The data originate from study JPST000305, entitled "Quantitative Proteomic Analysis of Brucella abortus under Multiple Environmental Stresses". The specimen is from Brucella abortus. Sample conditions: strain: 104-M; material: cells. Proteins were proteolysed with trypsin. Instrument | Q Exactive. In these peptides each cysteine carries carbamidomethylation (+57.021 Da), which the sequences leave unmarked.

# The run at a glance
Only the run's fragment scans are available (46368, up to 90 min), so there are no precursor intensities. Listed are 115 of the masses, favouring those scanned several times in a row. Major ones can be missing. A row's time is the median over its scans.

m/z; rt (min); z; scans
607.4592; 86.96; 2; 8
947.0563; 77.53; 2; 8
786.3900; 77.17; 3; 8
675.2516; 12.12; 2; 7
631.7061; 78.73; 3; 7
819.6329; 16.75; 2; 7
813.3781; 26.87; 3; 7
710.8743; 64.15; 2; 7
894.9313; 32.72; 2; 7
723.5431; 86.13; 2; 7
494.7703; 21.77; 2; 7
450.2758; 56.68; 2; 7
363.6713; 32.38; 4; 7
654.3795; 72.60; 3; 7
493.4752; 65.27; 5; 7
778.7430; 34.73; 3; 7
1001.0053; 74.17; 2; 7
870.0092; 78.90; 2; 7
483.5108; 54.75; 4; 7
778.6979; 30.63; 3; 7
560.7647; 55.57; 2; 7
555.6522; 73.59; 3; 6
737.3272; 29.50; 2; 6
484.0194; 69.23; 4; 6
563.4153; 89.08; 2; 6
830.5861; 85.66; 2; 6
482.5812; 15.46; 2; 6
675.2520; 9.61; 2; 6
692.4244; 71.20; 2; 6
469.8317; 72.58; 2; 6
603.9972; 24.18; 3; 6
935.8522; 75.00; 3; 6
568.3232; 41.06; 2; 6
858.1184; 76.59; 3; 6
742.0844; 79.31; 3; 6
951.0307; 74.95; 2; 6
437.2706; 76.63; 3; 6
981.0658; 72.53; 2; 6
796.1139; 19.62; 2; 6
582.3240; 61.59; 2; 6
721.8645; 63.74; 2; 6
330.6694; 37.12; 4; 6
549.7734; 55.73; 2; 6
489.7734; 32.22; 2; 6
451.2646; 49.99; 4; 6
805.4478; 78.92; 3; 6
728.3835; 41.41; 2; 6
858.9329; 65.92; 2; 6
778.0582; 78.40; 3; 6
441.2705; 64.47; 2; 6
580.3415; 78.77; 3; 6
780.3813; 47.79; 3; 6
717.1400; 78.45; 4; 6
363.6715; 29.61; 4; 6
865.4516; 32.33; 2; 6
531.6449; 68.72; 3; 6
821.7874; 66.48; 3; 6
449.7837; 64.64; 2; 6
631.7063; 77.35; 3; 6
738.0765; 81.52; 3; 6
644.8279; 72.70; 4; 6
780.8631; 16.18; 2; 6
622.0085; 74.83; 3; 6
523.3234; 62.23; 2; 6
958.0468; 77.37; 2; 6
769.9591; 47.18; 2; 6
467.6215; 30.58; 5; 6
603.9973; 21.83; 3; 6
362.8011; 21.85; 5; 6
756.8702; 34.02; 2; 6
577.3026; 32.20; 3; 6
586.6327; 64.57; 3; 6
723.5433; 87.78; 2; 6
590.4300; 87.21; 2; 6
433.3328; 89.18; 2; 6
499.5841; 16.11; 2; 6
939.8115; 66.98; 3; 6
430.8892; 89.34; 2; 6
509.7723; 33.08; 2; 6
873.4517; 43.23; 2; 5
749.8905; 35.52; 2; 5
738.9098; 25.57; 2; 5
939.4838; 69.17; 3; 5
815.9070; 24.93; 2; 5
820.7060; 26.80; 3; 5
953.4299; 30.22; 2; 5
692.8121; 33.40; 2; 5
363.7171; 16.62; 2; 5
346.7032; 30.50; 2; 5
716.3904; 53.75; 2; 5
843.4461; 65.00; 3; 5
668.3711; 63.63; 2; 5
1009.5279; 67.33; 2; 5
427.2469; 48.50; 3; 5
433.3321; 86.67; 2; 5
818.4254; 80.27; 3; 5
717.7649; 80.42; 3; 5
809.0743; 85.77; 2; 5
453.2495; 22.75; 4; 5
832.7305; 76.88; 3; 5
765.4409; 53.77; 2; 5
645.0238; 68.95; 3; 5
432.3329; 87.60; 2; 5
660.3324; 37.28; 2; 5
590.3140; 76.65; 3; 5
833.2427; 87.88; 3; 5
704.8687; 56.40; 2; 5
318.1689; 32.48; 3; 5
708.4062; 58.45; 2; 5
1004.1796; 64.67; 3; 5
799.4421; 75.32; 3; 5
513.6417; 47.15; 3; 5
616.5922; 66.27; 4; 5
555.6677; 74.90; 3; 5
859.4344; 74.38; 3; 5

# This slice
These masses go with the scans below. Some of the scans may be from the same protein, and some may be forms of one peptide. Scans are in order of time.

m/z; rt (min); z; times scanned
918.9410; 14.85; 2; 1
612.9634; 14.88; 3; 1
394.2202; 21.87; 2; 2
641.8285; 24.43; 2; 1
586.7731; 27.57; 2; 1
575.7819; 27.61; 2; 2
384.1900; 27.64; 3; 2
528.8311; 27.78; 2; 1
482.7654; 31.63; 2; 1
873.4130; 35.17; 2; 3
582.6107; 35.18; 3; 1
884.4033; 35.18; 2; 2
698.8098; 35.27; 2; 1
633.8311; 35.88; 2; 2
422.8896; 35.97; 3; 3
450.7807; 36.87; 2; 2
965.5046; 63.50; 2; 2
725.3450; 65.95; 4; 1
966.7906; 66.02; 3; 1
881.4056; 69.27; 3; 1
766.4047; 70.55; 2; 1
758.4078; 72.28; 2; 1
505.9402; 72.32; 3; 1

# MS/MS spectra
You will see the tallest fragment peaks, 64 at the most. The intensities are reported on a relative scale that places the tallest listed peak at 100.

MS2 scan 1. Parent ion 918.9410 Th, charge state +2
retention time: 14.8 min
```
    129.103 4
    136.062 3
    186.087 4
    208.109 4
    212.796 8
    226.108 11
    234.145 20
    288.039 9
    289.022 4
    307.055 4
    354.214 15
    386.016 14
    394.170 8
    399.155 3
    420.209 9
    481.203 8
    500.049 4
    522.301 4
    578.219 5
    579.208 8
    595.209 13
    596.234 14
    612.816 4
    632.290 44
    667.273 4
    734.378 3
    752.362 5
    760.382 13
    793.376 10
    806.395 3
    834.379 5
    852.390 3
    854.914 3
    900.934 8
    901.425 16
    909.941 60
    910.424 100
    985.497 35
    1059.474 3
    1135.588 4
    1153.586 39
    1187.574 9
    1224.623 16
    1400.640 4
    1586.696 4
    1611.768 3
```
Candidate peptides:
* QPANSDAPAPQKPDADSK [0.99]
Marked peaks: 129.103 y1-H2O, 186.087 AN internal, 208.109 b2-H2O, 234.145 y2, 354.214 PQK internal, 394.170 b4-NH3, 420.209 y4, 481.203 b5-NH3, 522.301 PAPQK internal, 596.234 b6-NH3, 612.816 y12++, 632.290 y6, 667.273 b7-NH3, 760.382 y7, 793.376 b16-H2O++, 806.395 y16++, 834.379 b9-H2O, 852.390 b9, 854.914 y17++, 909.941 precursor-H2O++, 910.424 precursor-NH3++, 985.497 y9, 1059.474 b11-H2O, 1135.588 y11-H2O, 1153.586 y11, 1187.574 b12-H2O, 1224.623 y12, 1400.640 b14-NH3, 1586.696 b16-NH3, 1611.768 y16

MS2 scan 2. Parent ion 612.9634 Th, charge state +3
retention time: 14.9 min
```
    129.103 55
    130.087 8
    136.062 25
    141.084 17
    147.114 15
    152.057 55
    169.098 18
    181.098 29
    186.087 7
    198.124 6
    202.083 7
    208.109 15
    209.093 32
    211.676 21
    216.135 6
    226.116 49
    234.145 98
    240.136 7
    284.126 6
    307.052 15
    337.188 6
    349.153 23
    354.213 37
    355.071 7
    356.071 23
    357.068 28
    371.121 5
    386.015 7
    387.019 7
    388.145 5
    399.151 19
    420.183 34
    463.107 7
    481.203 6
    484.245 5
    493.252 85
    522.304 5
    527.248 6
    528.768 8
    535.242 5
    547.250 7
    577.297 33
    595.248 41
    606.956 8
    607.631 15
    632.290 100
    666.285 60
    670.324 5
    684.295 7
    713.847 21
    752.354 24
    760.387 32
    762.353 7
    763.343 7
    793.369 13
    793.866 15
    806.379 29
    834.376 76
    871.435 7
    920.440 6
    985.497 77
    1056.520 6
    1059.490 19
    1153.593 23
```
Same neutral mass as scan 1, in a different charge state and at about the same time. Recurring here: scan 1's y2, y6, y7, y9, y11 and y16++.
Candidate peptides:
* QPANSDAPAPQKPDADSK [0.99]
Marked peaks: 129.103 y1-H2O, 130.087 y1-NH3, 147.114 y1, 169.098 PA internal, 186.087 AN internal, 198.124 a2, 202.083 NS internal, 208.109 b2-H2O, 209.093 b2-NH3, 216.135 y2-H2O, 226.116 b2, 234.145 y2, 240.136 APA internal, 284.126 DAP internal, 337.188 APAP internal, 354.213 PQK internal, 388.145 ANSD internal, 399.151 PDAD internal, 481.203 b5-NH3, 484.245 y9-H2O++, 493.252 y9++, 522.304 PAPQK internal, 528.768 y10++, 535.242 y5, 577.297 y11++, 595.248 b6-H2O, 606.956 precursor-H2O+++, 632.290 y6, 666.285 b7-H2O, 670.324 y13++, 684.295 b7, 713.847 y14++, 760.387 y7, 762.353 y15-NH3++, 763.343 b8-H2O, 793.369 b16-H2O++, 793.866 b16-NH3++, 806.379 y16++, 834.376 b9-H2O, 985.497 y9, 1056.520 y10, 1059.490 b11-H2O, 1153.593 y11

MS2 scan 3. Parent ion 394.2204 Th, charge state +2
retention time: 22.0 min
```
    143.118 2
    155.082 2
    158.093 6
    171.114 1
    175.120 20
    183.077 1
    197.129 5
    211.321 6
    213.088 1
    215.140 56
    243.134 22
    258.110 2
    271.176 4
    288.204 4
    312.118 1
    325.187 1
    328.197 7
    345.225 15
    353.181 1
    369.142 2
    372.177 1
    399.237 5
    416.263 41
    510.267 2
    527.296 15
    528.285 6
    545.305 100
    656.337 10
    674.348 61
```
Candidate peptides:
* LEEAGLR [0.99]
Marked peaks: 143.118 GL-CO internal, 158.093 y1-NH3, 171.114 GL internal, 175.120 y1, 215.140 a2, 243.134 b2, 258.110 EAG internal, 271.176 y2-NH3, 288.204 y2, 328.197 y3-NH3, 345.225 y3, 372.177 b3, 399.237 y4-NH3, 416.263 y4, 527.296 y5-H2O, 528.285 y5-NH3, 545.305 y5, 656.337 y6-H2O, 674.348 y6

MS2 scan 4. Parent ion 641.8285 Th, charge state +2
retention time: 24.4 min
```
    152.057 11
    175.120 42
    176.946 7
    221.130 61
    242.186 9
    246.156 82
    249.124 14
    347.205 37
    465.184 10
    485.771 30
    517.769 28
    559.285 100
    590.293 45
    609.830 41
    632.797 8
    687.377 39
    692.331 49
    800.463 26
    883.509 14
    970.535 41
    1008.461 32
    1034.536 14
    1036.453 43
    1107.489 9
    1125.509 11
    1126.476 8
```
Candidate peptides:
* TFSM(ox)IKPDATR [0.99]
Marked peaks: 175.120 y1, 221.130 a2, 242.186 IK internal, 249.124 b2, 347.205 y3, 465.184 b4-H2O, 485.771 y9-CH4SO++, 517.769 y9++, 559.285 y5, 609.830 precursor-CH4SO++, 687.377 y6, 800.463 y7, 970.535 y9-CH4SO, 1034.536 y9

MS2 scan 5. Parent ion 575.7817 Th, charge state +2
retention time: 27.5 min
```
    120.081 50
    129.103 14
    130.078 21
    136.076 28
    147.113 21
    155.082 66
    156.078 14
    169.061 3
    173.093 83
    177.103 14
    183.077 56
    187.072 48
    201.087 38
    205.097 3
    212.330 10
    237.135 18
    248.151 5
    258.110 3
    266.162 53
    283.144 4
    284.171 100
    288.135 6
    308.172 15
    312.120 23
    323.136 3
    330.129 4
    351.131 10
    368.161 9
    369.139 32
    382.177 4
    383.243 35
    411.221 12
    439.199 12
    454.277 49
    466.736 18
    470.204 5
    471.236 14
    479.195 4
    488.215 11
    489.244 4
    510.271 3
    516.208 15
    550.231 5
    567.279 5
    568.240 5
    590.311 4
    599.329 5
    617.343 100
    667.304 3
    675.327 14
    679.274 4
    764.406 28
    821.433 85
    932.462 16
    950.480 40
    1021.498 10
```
Candidate peptides:
* EAEGFYAVHK [0.99]
Marked peaks: 120.081 imm F, 129.103 y1-H2O, 136.076 imm Y, 147.113 y1, 169.061 EG-H2O internal, 173.093 a2, 177.103 GF-CO internal, 183.077 b2-H2O, 187.072 EG internal, 201.087 b2, 205.097 GF internal, 237.135 VH internal, 258.110 AEG internal, 266.162 y2-H2O, 284.171 y2, 308.172 AVH internal, 312.120 b3-H2O, 330.129 b3, 368.161 GFY internal, 369.139 b4-H2O, 382.177 FYA internal, 383.243 y3, 411.221 y7++, 439.199 GFYA internal, 454.277 y4, 466.736 y8-H2O++, 471.236 YAVH internal, 516.208 b5-H2O, 617.343 y5, 679.274 b6-H2O, 764.406 y6, 821.433 y7, 932.462 y8-H2O, 950.480 y8, 1021.498 y9

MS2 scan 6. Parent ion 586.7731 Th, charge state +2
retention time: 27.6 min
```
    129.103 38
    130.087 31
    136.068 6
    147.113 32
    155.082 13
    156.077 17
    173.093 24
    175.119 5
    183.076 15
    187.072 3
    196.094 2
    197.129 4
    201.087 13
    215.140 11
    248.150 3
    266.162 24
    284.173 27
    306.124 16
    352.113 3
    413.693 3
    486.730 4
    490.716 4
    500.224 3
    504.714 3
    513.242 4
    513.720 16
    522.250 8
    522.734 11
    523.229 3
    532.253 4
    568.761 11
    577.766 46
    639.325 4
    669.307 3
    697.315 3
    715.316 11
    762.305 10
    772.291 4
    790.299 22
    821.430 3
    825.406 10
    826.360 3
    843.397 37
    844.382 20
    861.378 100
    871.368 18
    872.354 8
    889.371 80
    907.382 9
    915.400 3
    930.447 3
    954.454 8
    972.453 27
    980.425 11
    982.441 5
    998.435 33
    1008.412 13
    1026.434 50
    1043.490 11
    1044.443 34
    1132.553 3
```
Against scan 5, this peptide measures about 21.98 Da heavier. The peaks in common include that scan's b2, y1, y2 and y7. Shifted by that mass: that scan's b3 to 352.113, y8 to 972.453, y9 to 1043.490.
Candidate peptides:
* EAEGFYAVHK with a sodium ion in place of a proton (+21.982 Da) (unlocalised) [0.90]
Marked peaks: 129.103 y1-H2O, 130.087 y1-NH3, 147.113 y1, 173.093 a2, 183.076 b2-H2O, 201.087 b2, 266.162 y2-H2O, 284.173 y2, 352.113 b3, 486.730 y8++, 504.714 b9-H2O++, 513.242 y9-H2O++, 513.720 b9++, 522.250 y9++, 577.766 precursor-H2O++, 762.305 a7, 772.291 b7-H2O, 790.299 b7, 821.430 y7, 861.378 a8, 871.368 b8-H2O, 889.371 b8, 954.454 y8-H2O, 972.453 y8, 998.435 a9, 1008.412 b9-H2O, 1026.434 b9, 1043.490 y9

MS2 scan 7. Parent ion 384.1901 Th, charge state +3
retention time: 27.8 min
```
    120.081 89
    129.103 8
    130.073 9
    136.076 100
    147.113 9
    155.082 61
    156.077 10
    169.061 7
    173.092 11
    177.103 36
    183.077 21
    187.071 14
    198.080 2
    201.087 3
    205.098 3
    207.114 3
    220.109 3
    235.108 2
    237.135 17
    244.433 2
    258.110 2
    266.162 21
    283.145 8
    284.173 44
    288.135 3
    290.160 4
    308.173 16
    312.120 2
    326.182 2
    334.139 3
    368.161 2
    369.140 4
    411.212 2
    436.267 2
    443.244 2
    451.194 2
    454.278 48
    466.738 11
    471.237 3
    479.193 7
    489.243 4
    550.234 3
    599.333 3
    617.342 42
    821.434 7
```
Same neutral mass as scan 5, in a different charge state and at about the same time. Shared peaks include that scan's b2, y1, y2, y4, y5 and y7.
Candidate peptides:
* EAEGFYAVHK [0.99]
Marked peaks: 120.081 imm F, 129.103 y1-H2O, 136.076 imm Y, 147.113 y1, 169.061 EG-H2O internal, 173.092 a2, 177.103 GF-CO internal, 183.077 b2-H2O, 187.071 EG internal, 201.087 b2, 205.098 GF internal, 207.114 YA-CO internal, 235.108 YA internal, 237.135 VH internal, 258.110 AEG internal, 266.162 y2-H2O, 284.173 y2, 308.173 AVH internal, 312.120 b3-H2O, 334.139 EGF internal, 368.161 GFY internal, 369.140 b4-H2O, 436.267 y4-H2O, 454.278 y4, 466.738 y8-H2O++, 471.237 YAVH internal, 617.342 y5, 821.434 y7

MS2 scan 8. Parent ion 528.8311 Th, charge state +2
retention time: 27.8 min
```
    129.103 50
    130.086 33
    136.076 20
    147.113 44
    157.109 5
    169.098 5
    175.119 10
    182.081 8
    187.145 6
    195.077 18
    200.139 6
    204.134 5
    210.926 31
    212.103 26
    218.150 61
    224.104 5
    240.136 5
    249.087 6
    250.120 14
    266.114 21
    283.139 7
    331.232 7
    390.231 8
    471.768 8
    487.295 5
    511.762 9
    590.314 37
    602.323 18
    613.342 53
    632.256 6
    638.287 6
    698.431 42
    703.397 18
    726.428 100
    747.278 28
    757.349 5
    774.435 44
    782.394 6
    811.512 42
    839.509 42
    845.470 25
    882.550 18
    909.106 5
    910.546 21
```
Candidate peptides:
* RNLTGAIIAK [0.90]
Marked peaks: 129.103 y1-H2O, 130.086 y1-NH3, 147.113 y1, 200.139 y2-H2O, 218.150 y2, 331.232 y3, 613.342 b6, 698.431 a7, 726.428 b7, 811.512 a8, 839.509 b8, 882.550 y9-H2O, 910.546 b9

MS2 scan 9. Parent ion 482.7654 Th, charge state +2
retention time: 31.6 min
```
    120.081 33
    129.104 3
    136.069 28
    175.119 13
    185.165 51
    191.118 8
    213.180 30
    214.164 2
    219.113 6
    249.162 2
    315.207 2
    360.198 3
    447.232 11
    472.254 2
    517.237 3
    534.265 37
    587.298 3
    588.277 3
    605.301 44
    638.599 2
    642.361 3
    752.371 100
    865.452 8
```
Candidate peptides:
* VLFASSGGAR [0.99]
Marked peaks: 120.081 imm F, 175.119 y1, 185.165 a2, 191.118 FA-CO internal, 219.113 FA internal, 360.198 y4, 447.232 y5, 517.237 y6-NH3, 534.265 y6, 588.277 y7-NH3, 605.301 y7, 752.371 y8, 865.452 y9

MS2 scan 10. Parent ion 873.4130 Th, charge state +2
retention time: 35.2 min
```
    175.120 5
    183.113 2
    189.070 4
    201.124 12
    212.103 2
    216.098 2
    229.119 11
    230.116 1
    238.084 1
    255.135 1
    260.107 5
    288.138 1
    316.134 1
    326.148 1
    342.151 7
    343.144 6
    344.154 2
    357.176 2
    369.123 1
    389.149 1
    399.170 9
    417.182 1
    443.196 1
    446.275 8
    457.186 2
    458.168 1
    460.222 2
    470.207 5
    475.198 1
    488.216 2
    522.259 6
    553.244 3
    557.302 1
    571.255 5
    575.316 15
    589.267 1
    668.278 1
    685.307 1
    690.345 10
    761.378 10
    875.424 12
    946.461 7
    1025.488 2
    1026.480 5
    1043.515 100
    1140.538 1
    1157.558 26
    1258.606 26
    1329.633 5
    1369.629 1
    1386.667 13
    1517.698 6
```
Candidate peptides:
* EVMGATNPANADEGTIR [0.99]
Marked peaks: 175.120 y1, 189.070 MG internal, 201.124 a2, 212.103 NP internal, 216.098 TN internal, 229.119 b2, 230.116 GAT internal, 260.107 MGA internal, 288.138 VMG internal, 342.151 b3-H2O, 399.170 b4-H2O, 417.182 b4, 446.275 y4, 460.222 a5, 470.207 b5-H2O, 488.216 b5, 522.259 y10++, 557.302 y5-H2O, 571.255 b6-H2O, 575.316 y5, 589.267 b6, 690.345 y6, 761.378 y7, 875.424 y8, 946.461 y9, 1026.480 y10-NH3, 1043.515 y10, 1140.538 y11-NH3, 1157.558 y11, 1258.606 y12, 1329.633 y13, 1369.629 y14-NH3, 1386.667 y14, 1517.698 y15

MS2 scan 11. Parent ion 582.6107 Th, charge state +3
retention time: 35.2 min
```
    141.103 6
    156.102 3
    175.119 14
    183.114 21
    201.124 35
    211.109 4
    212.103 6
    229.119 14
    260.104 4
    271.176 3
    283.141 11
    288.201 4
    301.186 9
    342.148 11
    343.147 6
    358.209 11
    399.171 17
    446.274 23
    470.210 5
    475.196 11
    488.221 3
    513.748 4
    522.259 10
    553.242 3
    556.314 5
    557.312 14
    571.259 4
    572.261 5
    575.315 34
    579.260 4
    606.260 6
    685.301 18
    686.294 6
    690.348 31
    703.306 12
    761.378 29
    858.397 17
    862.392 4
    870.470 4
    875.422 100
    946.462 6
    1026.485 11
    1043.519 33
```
Same neutral mass as scan 10, at another charge and at about the same time. The peaks in common include scan 10's y4, y5, y6, y7, y8, y9, y10 and y10++.
Candidate peptides:
* EVMGATNPANADEGTIR [0.99]
Marked peaks: 175.119 y1, 201.124 a2, 211.109 b2-H2O, 212.103 NP internal, 229.119 b2, 260.104 MGA internal, 271.176 y2-NH3, 283.141 NPA internal, 288.201 y2, 342.148 b3-H2O, 399.171 b4-H2O, 446.274 y4, 470.210 b5-H2O, 488.221 b5, 513.748 y10-NH3++, 522.259 y10++, 557.312 y5-H2O, 571.259 b6-H2O, 575.315 y5, 685.301 b7-H2O, 686.294 b7-NH3, 690.348 y6, 703.306 b7, 761.378 y7, 858.397 y8-NH3, 875.422 y8, 946.462 y9, 1026.485 y10-NH3, 1043.519 y10

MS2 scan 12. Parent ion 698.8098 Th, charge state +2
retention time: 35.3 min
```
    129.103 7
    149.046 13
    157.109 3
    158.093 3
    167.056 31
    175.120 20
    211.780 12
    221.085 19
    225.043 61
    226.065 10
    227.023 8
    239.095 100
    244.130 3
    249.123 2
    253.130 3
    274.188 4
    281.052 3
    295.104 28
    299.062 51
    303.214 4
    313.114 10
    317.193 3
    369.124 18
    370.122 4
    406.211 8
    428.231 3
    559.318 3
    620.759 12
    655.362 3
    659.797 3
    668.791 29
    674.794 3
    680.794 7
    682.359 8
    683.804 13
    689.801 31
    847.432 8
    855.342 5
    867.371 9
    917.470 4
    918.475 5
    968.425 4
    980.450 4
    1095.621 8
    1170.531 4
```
Candidate peptides: none found

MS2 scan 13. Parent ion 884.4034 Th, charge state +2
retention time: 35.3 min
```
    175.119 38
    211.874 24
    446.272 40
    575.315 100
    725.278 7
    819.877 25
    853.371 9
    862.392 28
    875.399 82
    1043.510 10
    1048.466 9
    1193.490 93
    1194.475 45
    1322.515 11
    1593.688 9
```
Candidate peptides:
* EVMGATNPANADEGTIR with a sodium ion in place of a proton (+21.982 Da) (unlocalised) [0.40]
* anything else [0.60]
Marked peaks: 175.119 y1, 446.272 y4, 575.315 y5, 725.278 b7, 875.399 precursor-H2O++, 1043.510 y10, 1193.490 b12, 1322.515 b13, 1593.688 b16

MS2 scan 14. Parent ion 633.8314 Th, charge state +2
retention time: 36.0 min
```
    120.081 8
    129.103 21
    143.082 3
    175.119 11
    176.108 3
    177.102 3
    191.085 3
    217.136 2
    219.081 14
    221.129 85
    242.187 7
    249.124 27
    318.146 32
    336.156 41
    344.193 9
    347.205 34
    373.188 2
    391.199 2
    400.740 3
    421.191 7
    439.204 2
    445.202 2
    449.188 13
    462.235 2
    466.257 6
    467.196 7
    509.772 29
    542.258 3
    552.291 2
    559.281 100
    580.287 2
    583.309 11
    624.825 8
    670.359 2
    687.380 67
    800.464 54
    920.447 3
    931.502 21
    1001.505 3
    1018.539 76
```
Against scan 4, the neutral mass is about 15.99 Da lighter. Shared peaks include that scan's b2, y1, y3, y5, y6 and y7. Shifted by that mass, divided by the ion's charge: scan 4's y9 to 1018.539, y9++ to 509.772.
Candidate peptides:
* TFSMIKPDATR [0.99]
Marked peaks: 120.081 imm F, 175.119 y1, 191.085 SM-CO internal, 219.081 SM internal, 221.129 a2, 242.187 IK internal, 249.124 b2, 318.146 b3-H2O, 336.156 b3, 344.193 y6++, 347.205 y3, 400.740 y7++, 439.204 a4, 445.202 y4-NH3, 449.188 b4-H2O, 462.235 y4, 466.257 y8++, 467.196 b4, 509.772 y9++, 542.258 y5-NH3, 559.281 y5, 580.287 b5, 583.309 y10++, 624.825 precursor-H2O++, 670.359 y6-NH3, 687.380 y6, 800.464 y7, 920.447 b8, 931.502 y8, 1001.505 y9-NH3, 1018.539 y9

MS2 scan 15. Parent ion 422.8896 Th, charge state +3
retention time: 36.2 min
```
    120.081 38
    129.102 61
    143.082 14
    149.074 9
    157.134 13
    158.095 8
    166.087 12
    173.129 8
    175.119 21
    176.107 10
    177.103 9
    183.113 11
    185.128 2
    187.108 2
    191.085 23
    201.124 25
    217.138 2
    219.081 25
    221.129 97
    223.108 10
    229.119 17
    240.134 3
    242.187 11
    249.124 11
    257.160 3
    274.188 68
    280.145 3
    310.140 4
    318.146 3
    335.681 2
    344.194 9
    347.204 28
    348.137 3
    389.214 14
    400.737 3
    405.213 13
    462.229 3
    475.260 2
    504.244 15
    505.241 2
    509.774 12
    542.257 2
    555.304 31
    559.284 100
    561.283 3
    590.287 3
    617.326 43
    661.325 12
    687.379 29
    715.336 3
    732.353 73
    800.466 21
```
Same neutral mass as scan 14, at another charge and at about the same time. Shared peaks include that scan's y3, y4, y5, y6, y6++, y7, y7++ and y9++.
Candidate peptides:
* TFSMIKPDATR [0.99]
Marked peaks: 120.081 imm F, 158.095 y1-NH3, 175.119 y1, 191.085 SM-CO internal, 219.081 SM internal, 221.129 a2, 223.108 y4-NH3++, 242.187 IK internal, 249.124 b2, 280.145 y5++, 318.146 b3-H2O, 335.681 y6-NH3++, 344.194 y6++, 347.204 y3, 400.737 y7++, 462.229 y4, 509.774 y9++, 542.257 y5-NH3, 559.284 y5, 687.379 y6, 800.466 y7

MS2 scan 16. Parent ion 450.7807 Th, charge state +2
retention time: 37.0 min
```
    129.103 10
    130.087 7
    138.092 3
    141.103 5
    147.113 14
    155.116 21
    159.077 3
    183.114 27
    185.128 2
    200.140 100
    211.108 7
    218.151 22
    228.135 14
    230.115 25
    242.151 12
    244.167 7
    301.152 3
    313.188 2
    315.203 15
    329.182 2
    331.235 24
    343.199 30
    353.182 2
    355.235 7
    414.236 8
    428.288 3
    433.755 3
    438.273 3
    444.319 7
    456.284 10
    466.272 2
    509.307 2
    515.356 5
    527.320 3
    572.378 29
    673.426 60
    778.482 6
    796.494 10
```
Compared with scan 8, this peptide measures about 156.10 Da lighter. Shared peaks include that scan's y1, y2 and y3.
Candidate peptides:
* NLTGAIIAK [0.99]
Marked peaks: 129.103 y1-H2O, 130.087 y1-NH3, 147.113 y1, 159.077 TG internal, 185.128 AI internal, 200.140 a2, 211.108 b2-NH3, 218.151 y2, 228.135 b2, 230.115 TGA internal, 242.151 GAI internal, 329.182 b3, 331.235 y3, 343.199 LTGA internal, 355.235 GAII internal, 444.319 y4, 515.356 y5, 572.378 y6, 673.426 y7

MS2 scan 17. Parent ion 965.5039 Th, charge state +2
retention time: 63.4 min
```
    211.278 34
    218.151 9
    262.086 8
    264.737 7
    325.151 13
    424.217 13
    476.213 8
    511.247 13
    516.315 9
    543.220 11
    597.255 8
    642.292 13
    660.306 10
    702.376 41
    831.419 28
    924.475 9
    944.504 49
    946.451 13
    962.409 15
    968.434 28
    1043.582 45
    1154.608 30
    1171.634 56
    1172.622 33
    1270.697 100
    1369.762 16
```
Candidate peptides:
* MSSGPTVVQVLEGENAIAK [0.99]
Marked peaks: 218.151 y2, 516.315 y5, 543.220 b6-H2O, 642.292 b7-H2O, 660.306 b7, 702.376 y7, 831.419 y8, 944.504 y9, 1043.582 y10, 1154.608 y11-NH3, 1171.634 y11, 1270.697 y12, 1369.762 y13

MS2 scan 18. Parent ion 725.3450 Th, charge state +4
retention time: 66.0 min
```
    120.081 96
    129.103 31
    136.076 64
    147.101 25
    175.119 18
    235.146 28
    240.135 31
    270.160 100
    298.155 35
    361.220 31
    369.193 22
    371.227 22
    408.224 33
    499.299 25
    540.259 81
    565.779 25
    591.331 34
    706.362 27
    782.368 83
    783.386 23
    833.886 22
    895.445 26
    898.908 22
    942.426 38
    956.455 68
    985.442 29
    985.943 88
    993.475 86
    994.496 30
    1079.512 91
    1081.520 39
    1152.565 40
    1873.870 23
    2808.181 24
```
Candidate peptides:
* EKLPEGFQSSEYLMEHGMVDMVVSR [0.90]
Marked peaks: 120.081 imm F, 136.076 imm Y, 175.119 y1, 240.135 b2-H2O, 361.220 y3, 371.227 b3, 565.779 y10++, 591.331 y5, 706.362 y6, 833.886 y14++, 985.442 y17++, 993.475 y9

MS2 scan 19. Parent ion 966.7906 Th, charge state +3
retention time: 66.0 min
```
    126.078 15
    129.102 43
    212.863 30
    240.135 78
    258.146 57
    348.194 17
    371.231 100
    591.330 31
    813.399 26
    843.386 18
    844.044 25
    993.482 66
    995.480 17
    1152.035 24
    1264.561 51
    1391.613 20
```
Same neutral mass as scan 18, in a different charge state and at about the same time. Shared peaks include scan 18's b3, y5 and y9.
Candidate peptides:
* EKLPEGFQSSEYLMEHGMVDMVVSR [0.60]
* anything else [0.40]
Marked peaks: 240.135 b2-H2O, 258.146 b2, 371.231 b3, 591.330 y5, 843.386 y22+++, 993.482 y9, 1264.561 y22++

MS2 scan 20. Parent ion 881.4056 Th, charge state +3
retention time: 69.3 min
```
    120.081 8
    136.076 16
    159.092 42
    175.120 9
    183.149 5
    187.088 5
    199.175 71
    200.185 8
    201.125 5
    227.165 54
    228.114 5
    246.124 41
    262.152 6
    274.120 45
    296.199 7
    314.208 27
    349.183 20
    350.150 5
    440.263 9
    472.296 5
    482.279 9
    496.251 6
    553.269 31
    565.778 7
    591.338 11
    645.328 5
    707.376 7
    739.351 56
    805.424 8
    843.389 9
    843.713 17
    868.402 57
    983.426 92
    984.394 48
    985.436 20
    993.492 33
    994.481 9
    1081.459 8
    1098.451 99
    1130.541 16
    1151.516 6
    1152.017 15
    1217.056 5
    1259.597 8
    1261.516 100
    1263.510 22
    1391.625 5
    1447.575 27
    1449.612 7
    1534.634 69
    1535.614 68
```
Compared with scan 18, the neutral mass is about 256.16 Da lighter. Shared peaks include that scan's y1, y5, y9, y10++ and y17++.
Candidate peptides:
* LPEGFQ(deam)SSEYLMEHGMVDMVVSR [0.85]
* anything else [0.15]
Marked peaks: 120.081 imm F, 136.076 imm Y, 175.120 y1, 183.149 a2, 262.152 y2, 565.778 y10++, 591.338 y5, 805.424 y7, 843.713 y22+++, 985.436 y17++, 993.492 y9, 1130.541 y10, 1152.017 y20++, 1259.597 y11

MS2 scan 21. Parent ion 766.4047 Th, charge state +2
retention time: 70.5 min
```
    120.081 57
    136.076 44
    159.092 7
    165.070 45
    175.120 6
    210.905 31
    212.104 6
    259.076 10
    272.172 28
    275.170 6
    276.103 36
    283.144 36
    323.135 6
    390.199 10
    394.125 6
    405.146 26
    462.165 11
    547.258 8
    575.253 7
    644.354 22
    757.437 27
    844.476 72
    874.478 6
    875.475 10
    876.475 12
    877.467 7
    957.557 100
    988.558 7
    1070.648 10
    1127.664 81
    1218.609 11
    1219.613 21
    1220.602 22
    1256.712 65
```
Candidate peptides:
* M(ox)QEGILSLMQLPR [0.99]
Marked peaks: 175.120 y1, 212.104 b2-CH4SO, 259.076 b2-NH3, 272.172 y2, 276.103 b2, 405.146 b3, 462.165 b4, 547.258 a5, 575.253 b5, 644.354 y5, 757.437 y6, 844.476 y7, 957.557 y8, 1070.648 y9, 1127.664 y10, 1256.712 y11

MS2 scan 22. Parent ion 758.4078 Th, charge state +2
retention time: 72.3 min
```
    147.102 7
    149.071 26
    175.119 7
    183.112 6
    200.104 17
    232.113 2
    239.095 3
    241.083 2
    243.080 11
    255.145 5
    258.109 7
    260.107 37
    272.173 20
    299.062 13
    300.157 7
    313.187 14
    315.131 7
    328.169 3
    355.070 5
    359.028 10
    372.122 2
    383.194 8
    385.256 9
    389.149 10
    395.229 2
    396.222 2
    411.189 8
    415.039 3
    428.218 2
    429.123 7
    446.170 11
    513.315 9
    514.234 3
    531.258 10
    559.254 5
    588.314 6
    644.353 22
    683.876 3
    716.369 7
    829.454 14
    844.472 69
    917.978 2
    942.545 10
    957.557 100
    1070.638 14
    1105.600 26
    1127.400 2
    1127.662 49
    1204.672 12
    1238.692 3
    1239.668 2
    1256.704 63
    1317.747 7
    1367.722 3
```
Compared with scan 21, the neutral mass is about 15.99 Da lighter. Shared peaks include scan 21's y1, y2, y5, y7, y8, y9, y10 and y11. Moved by the same mass: that scan's b2 to 260.107, b3 to 389.149, b4 to 446.170, b5 to 559.254.
Candidate peptides:
* MQEGILSLMQLPR [0.99]
Marked peaks: 175.119 y1, 232.113 a2, 243.080 b2-NH3, 255.145 y2-NH3, 258.109 QE internal, 260.107 b2, 272.173 y2, 300.157 EGI internal, 315.131 QEG internal, 372.122 b3-NH3, 385.256 y3, 389.149 b3, 446.170 b4, 513.315 y4, 531.258 a5, 559.254 b5, 644.353 y5, 683.876 y12-H2O++, 844.472 y7, 957.557 y8, 1070.638 y9, 1127.662 y10, 1238.692 y11-H2O, 1239.668 y11-NH3, 1256.704 y11
Apparently also in the isolation window: AQLVYLLQALNDR (2+, m/z 758.93): 200.104 b2, 313.187 b3, 588.314 y5, 716.369 y6, 829.454 y7, 1105.600 y9, 1204.672 y10, 1317.747 y11

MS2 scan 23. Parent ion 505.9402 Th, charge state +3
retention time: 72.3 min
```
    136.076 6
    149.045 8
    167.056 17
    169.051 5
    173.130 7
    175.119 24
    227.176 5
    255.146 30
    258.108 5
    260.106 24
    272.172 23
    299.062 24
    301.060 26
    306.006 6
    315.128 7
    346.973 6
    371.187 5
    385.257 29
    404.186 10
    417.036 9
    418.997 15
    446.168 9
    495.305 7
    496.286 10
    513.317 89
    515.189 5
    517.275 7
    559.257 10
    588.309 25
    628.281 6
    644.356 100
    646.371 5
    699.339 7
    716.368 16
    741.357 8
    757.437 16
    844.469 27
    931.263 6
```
The same neutral mass as scan 22, at another charge and at about the same time. The peaks in common include scan 22's b4, b5, y1, y2, y3, y4, y5 and y7.
Candidate peptides:
* MQEGILSLMQLPR [0.99]
Marked peaks: 175.119 y1, 227.176 IL internal, 255.146 y2-NH3, 258.108 QE internal, 260.106 b2, 272.172 y2, 315.128 QEG internal, 385.257 y3, 446.168 b4, 495.305 y4-H2O, 496.286 y4-NH3, 513.317 y4, 559.257 b5, 644.356 y5, 741.357 b7-H2O, 757.437 y6, 844.469 y7
Apparently also in the isolation window: AQLVYLLQALNDR (3+, m/z 506.29): 404.186 y3, 517.275 y4, 588.309 y5, 716.368 y6

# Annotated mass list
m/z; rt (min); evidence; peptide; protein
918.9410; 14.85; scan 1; QPANSDAPAPQKPDADSK; accD
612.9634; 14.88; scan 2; QPANSDAPAPQKPDADSK; accD
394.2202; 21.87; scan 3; LEEAGLR; ndk
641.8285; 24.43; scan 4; TFSM(ox)IKPDATR; ndk
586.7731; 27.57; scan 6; EAEGFYAVHK + a sodium ion in place of a proton (+21.982 Da) (site open); ndk
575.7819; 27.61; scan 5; EAEGFYAVHK; ndk
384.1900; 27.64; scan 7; EAEGFYAVHK; ndk
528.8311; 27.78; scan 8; RNLTGAIIAK; ndk
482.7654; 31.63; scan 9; VLFASSGGAR; accD
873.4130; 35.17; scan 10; EVMGATNPANADEGTIR; ndk
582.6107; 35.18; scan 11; EVMGATNPANADEGTIR; ndk
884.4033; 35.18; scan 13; EVMGATNPANADEGTIR plus a sodium ion in place of a proton (+21.982 Da), site not determined (only a guess); ndk, if the peptide is right
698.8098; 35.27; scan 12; unassigned; -
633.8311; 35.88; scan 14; TFSMIKPDATR; ndk
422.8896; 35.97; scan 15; TFSMIKPDATR; ndk
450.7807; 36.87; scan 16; NLTGAIIAK; ndk
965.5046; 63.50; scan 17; MSSGPTVVQVLEGENAIAK; ndk
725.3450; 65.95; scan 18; EKLPEGFQSSEYLMEHGMVDMVVSR; accD
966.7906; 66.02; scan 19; EKLPEGFQSSEYLMEHGMVDMVVSR (uncertain); accD, if the peptide is right
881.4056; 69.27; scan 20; LPEGFQ(deam)SSEYLMEHGMVDMVVSR; accD
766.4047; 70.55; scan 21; M(ox)QEGILSLMQLPR; accD
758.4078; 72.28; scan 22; MQEGILSLMQLPR; accD
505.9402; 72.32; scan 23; MQEGILSLMQLPR; accD

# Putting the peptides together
- Scans 1, 2, 9, 18, 20, 21, 22 and 23: 5 peptides of Acetyl-coenzyme A carboxylase carboxyl transferase subunit beta (accD, Q57AF3). These scans cover residues 159-181, 241-265 and 282-299 of its 301 residues. Scan 19 may belong here too.
- Scans 3, 4, 5, 6, 7, 8, 10, 11, 14, 15, 16 and 17: 7 peptides of Nucleoside diphosphate kinase (ndk, Q57E46). These scans cover residues 6-33, 46-55, 67-85 and 88-104 of its 140 residues. Scan 13 may belong here too.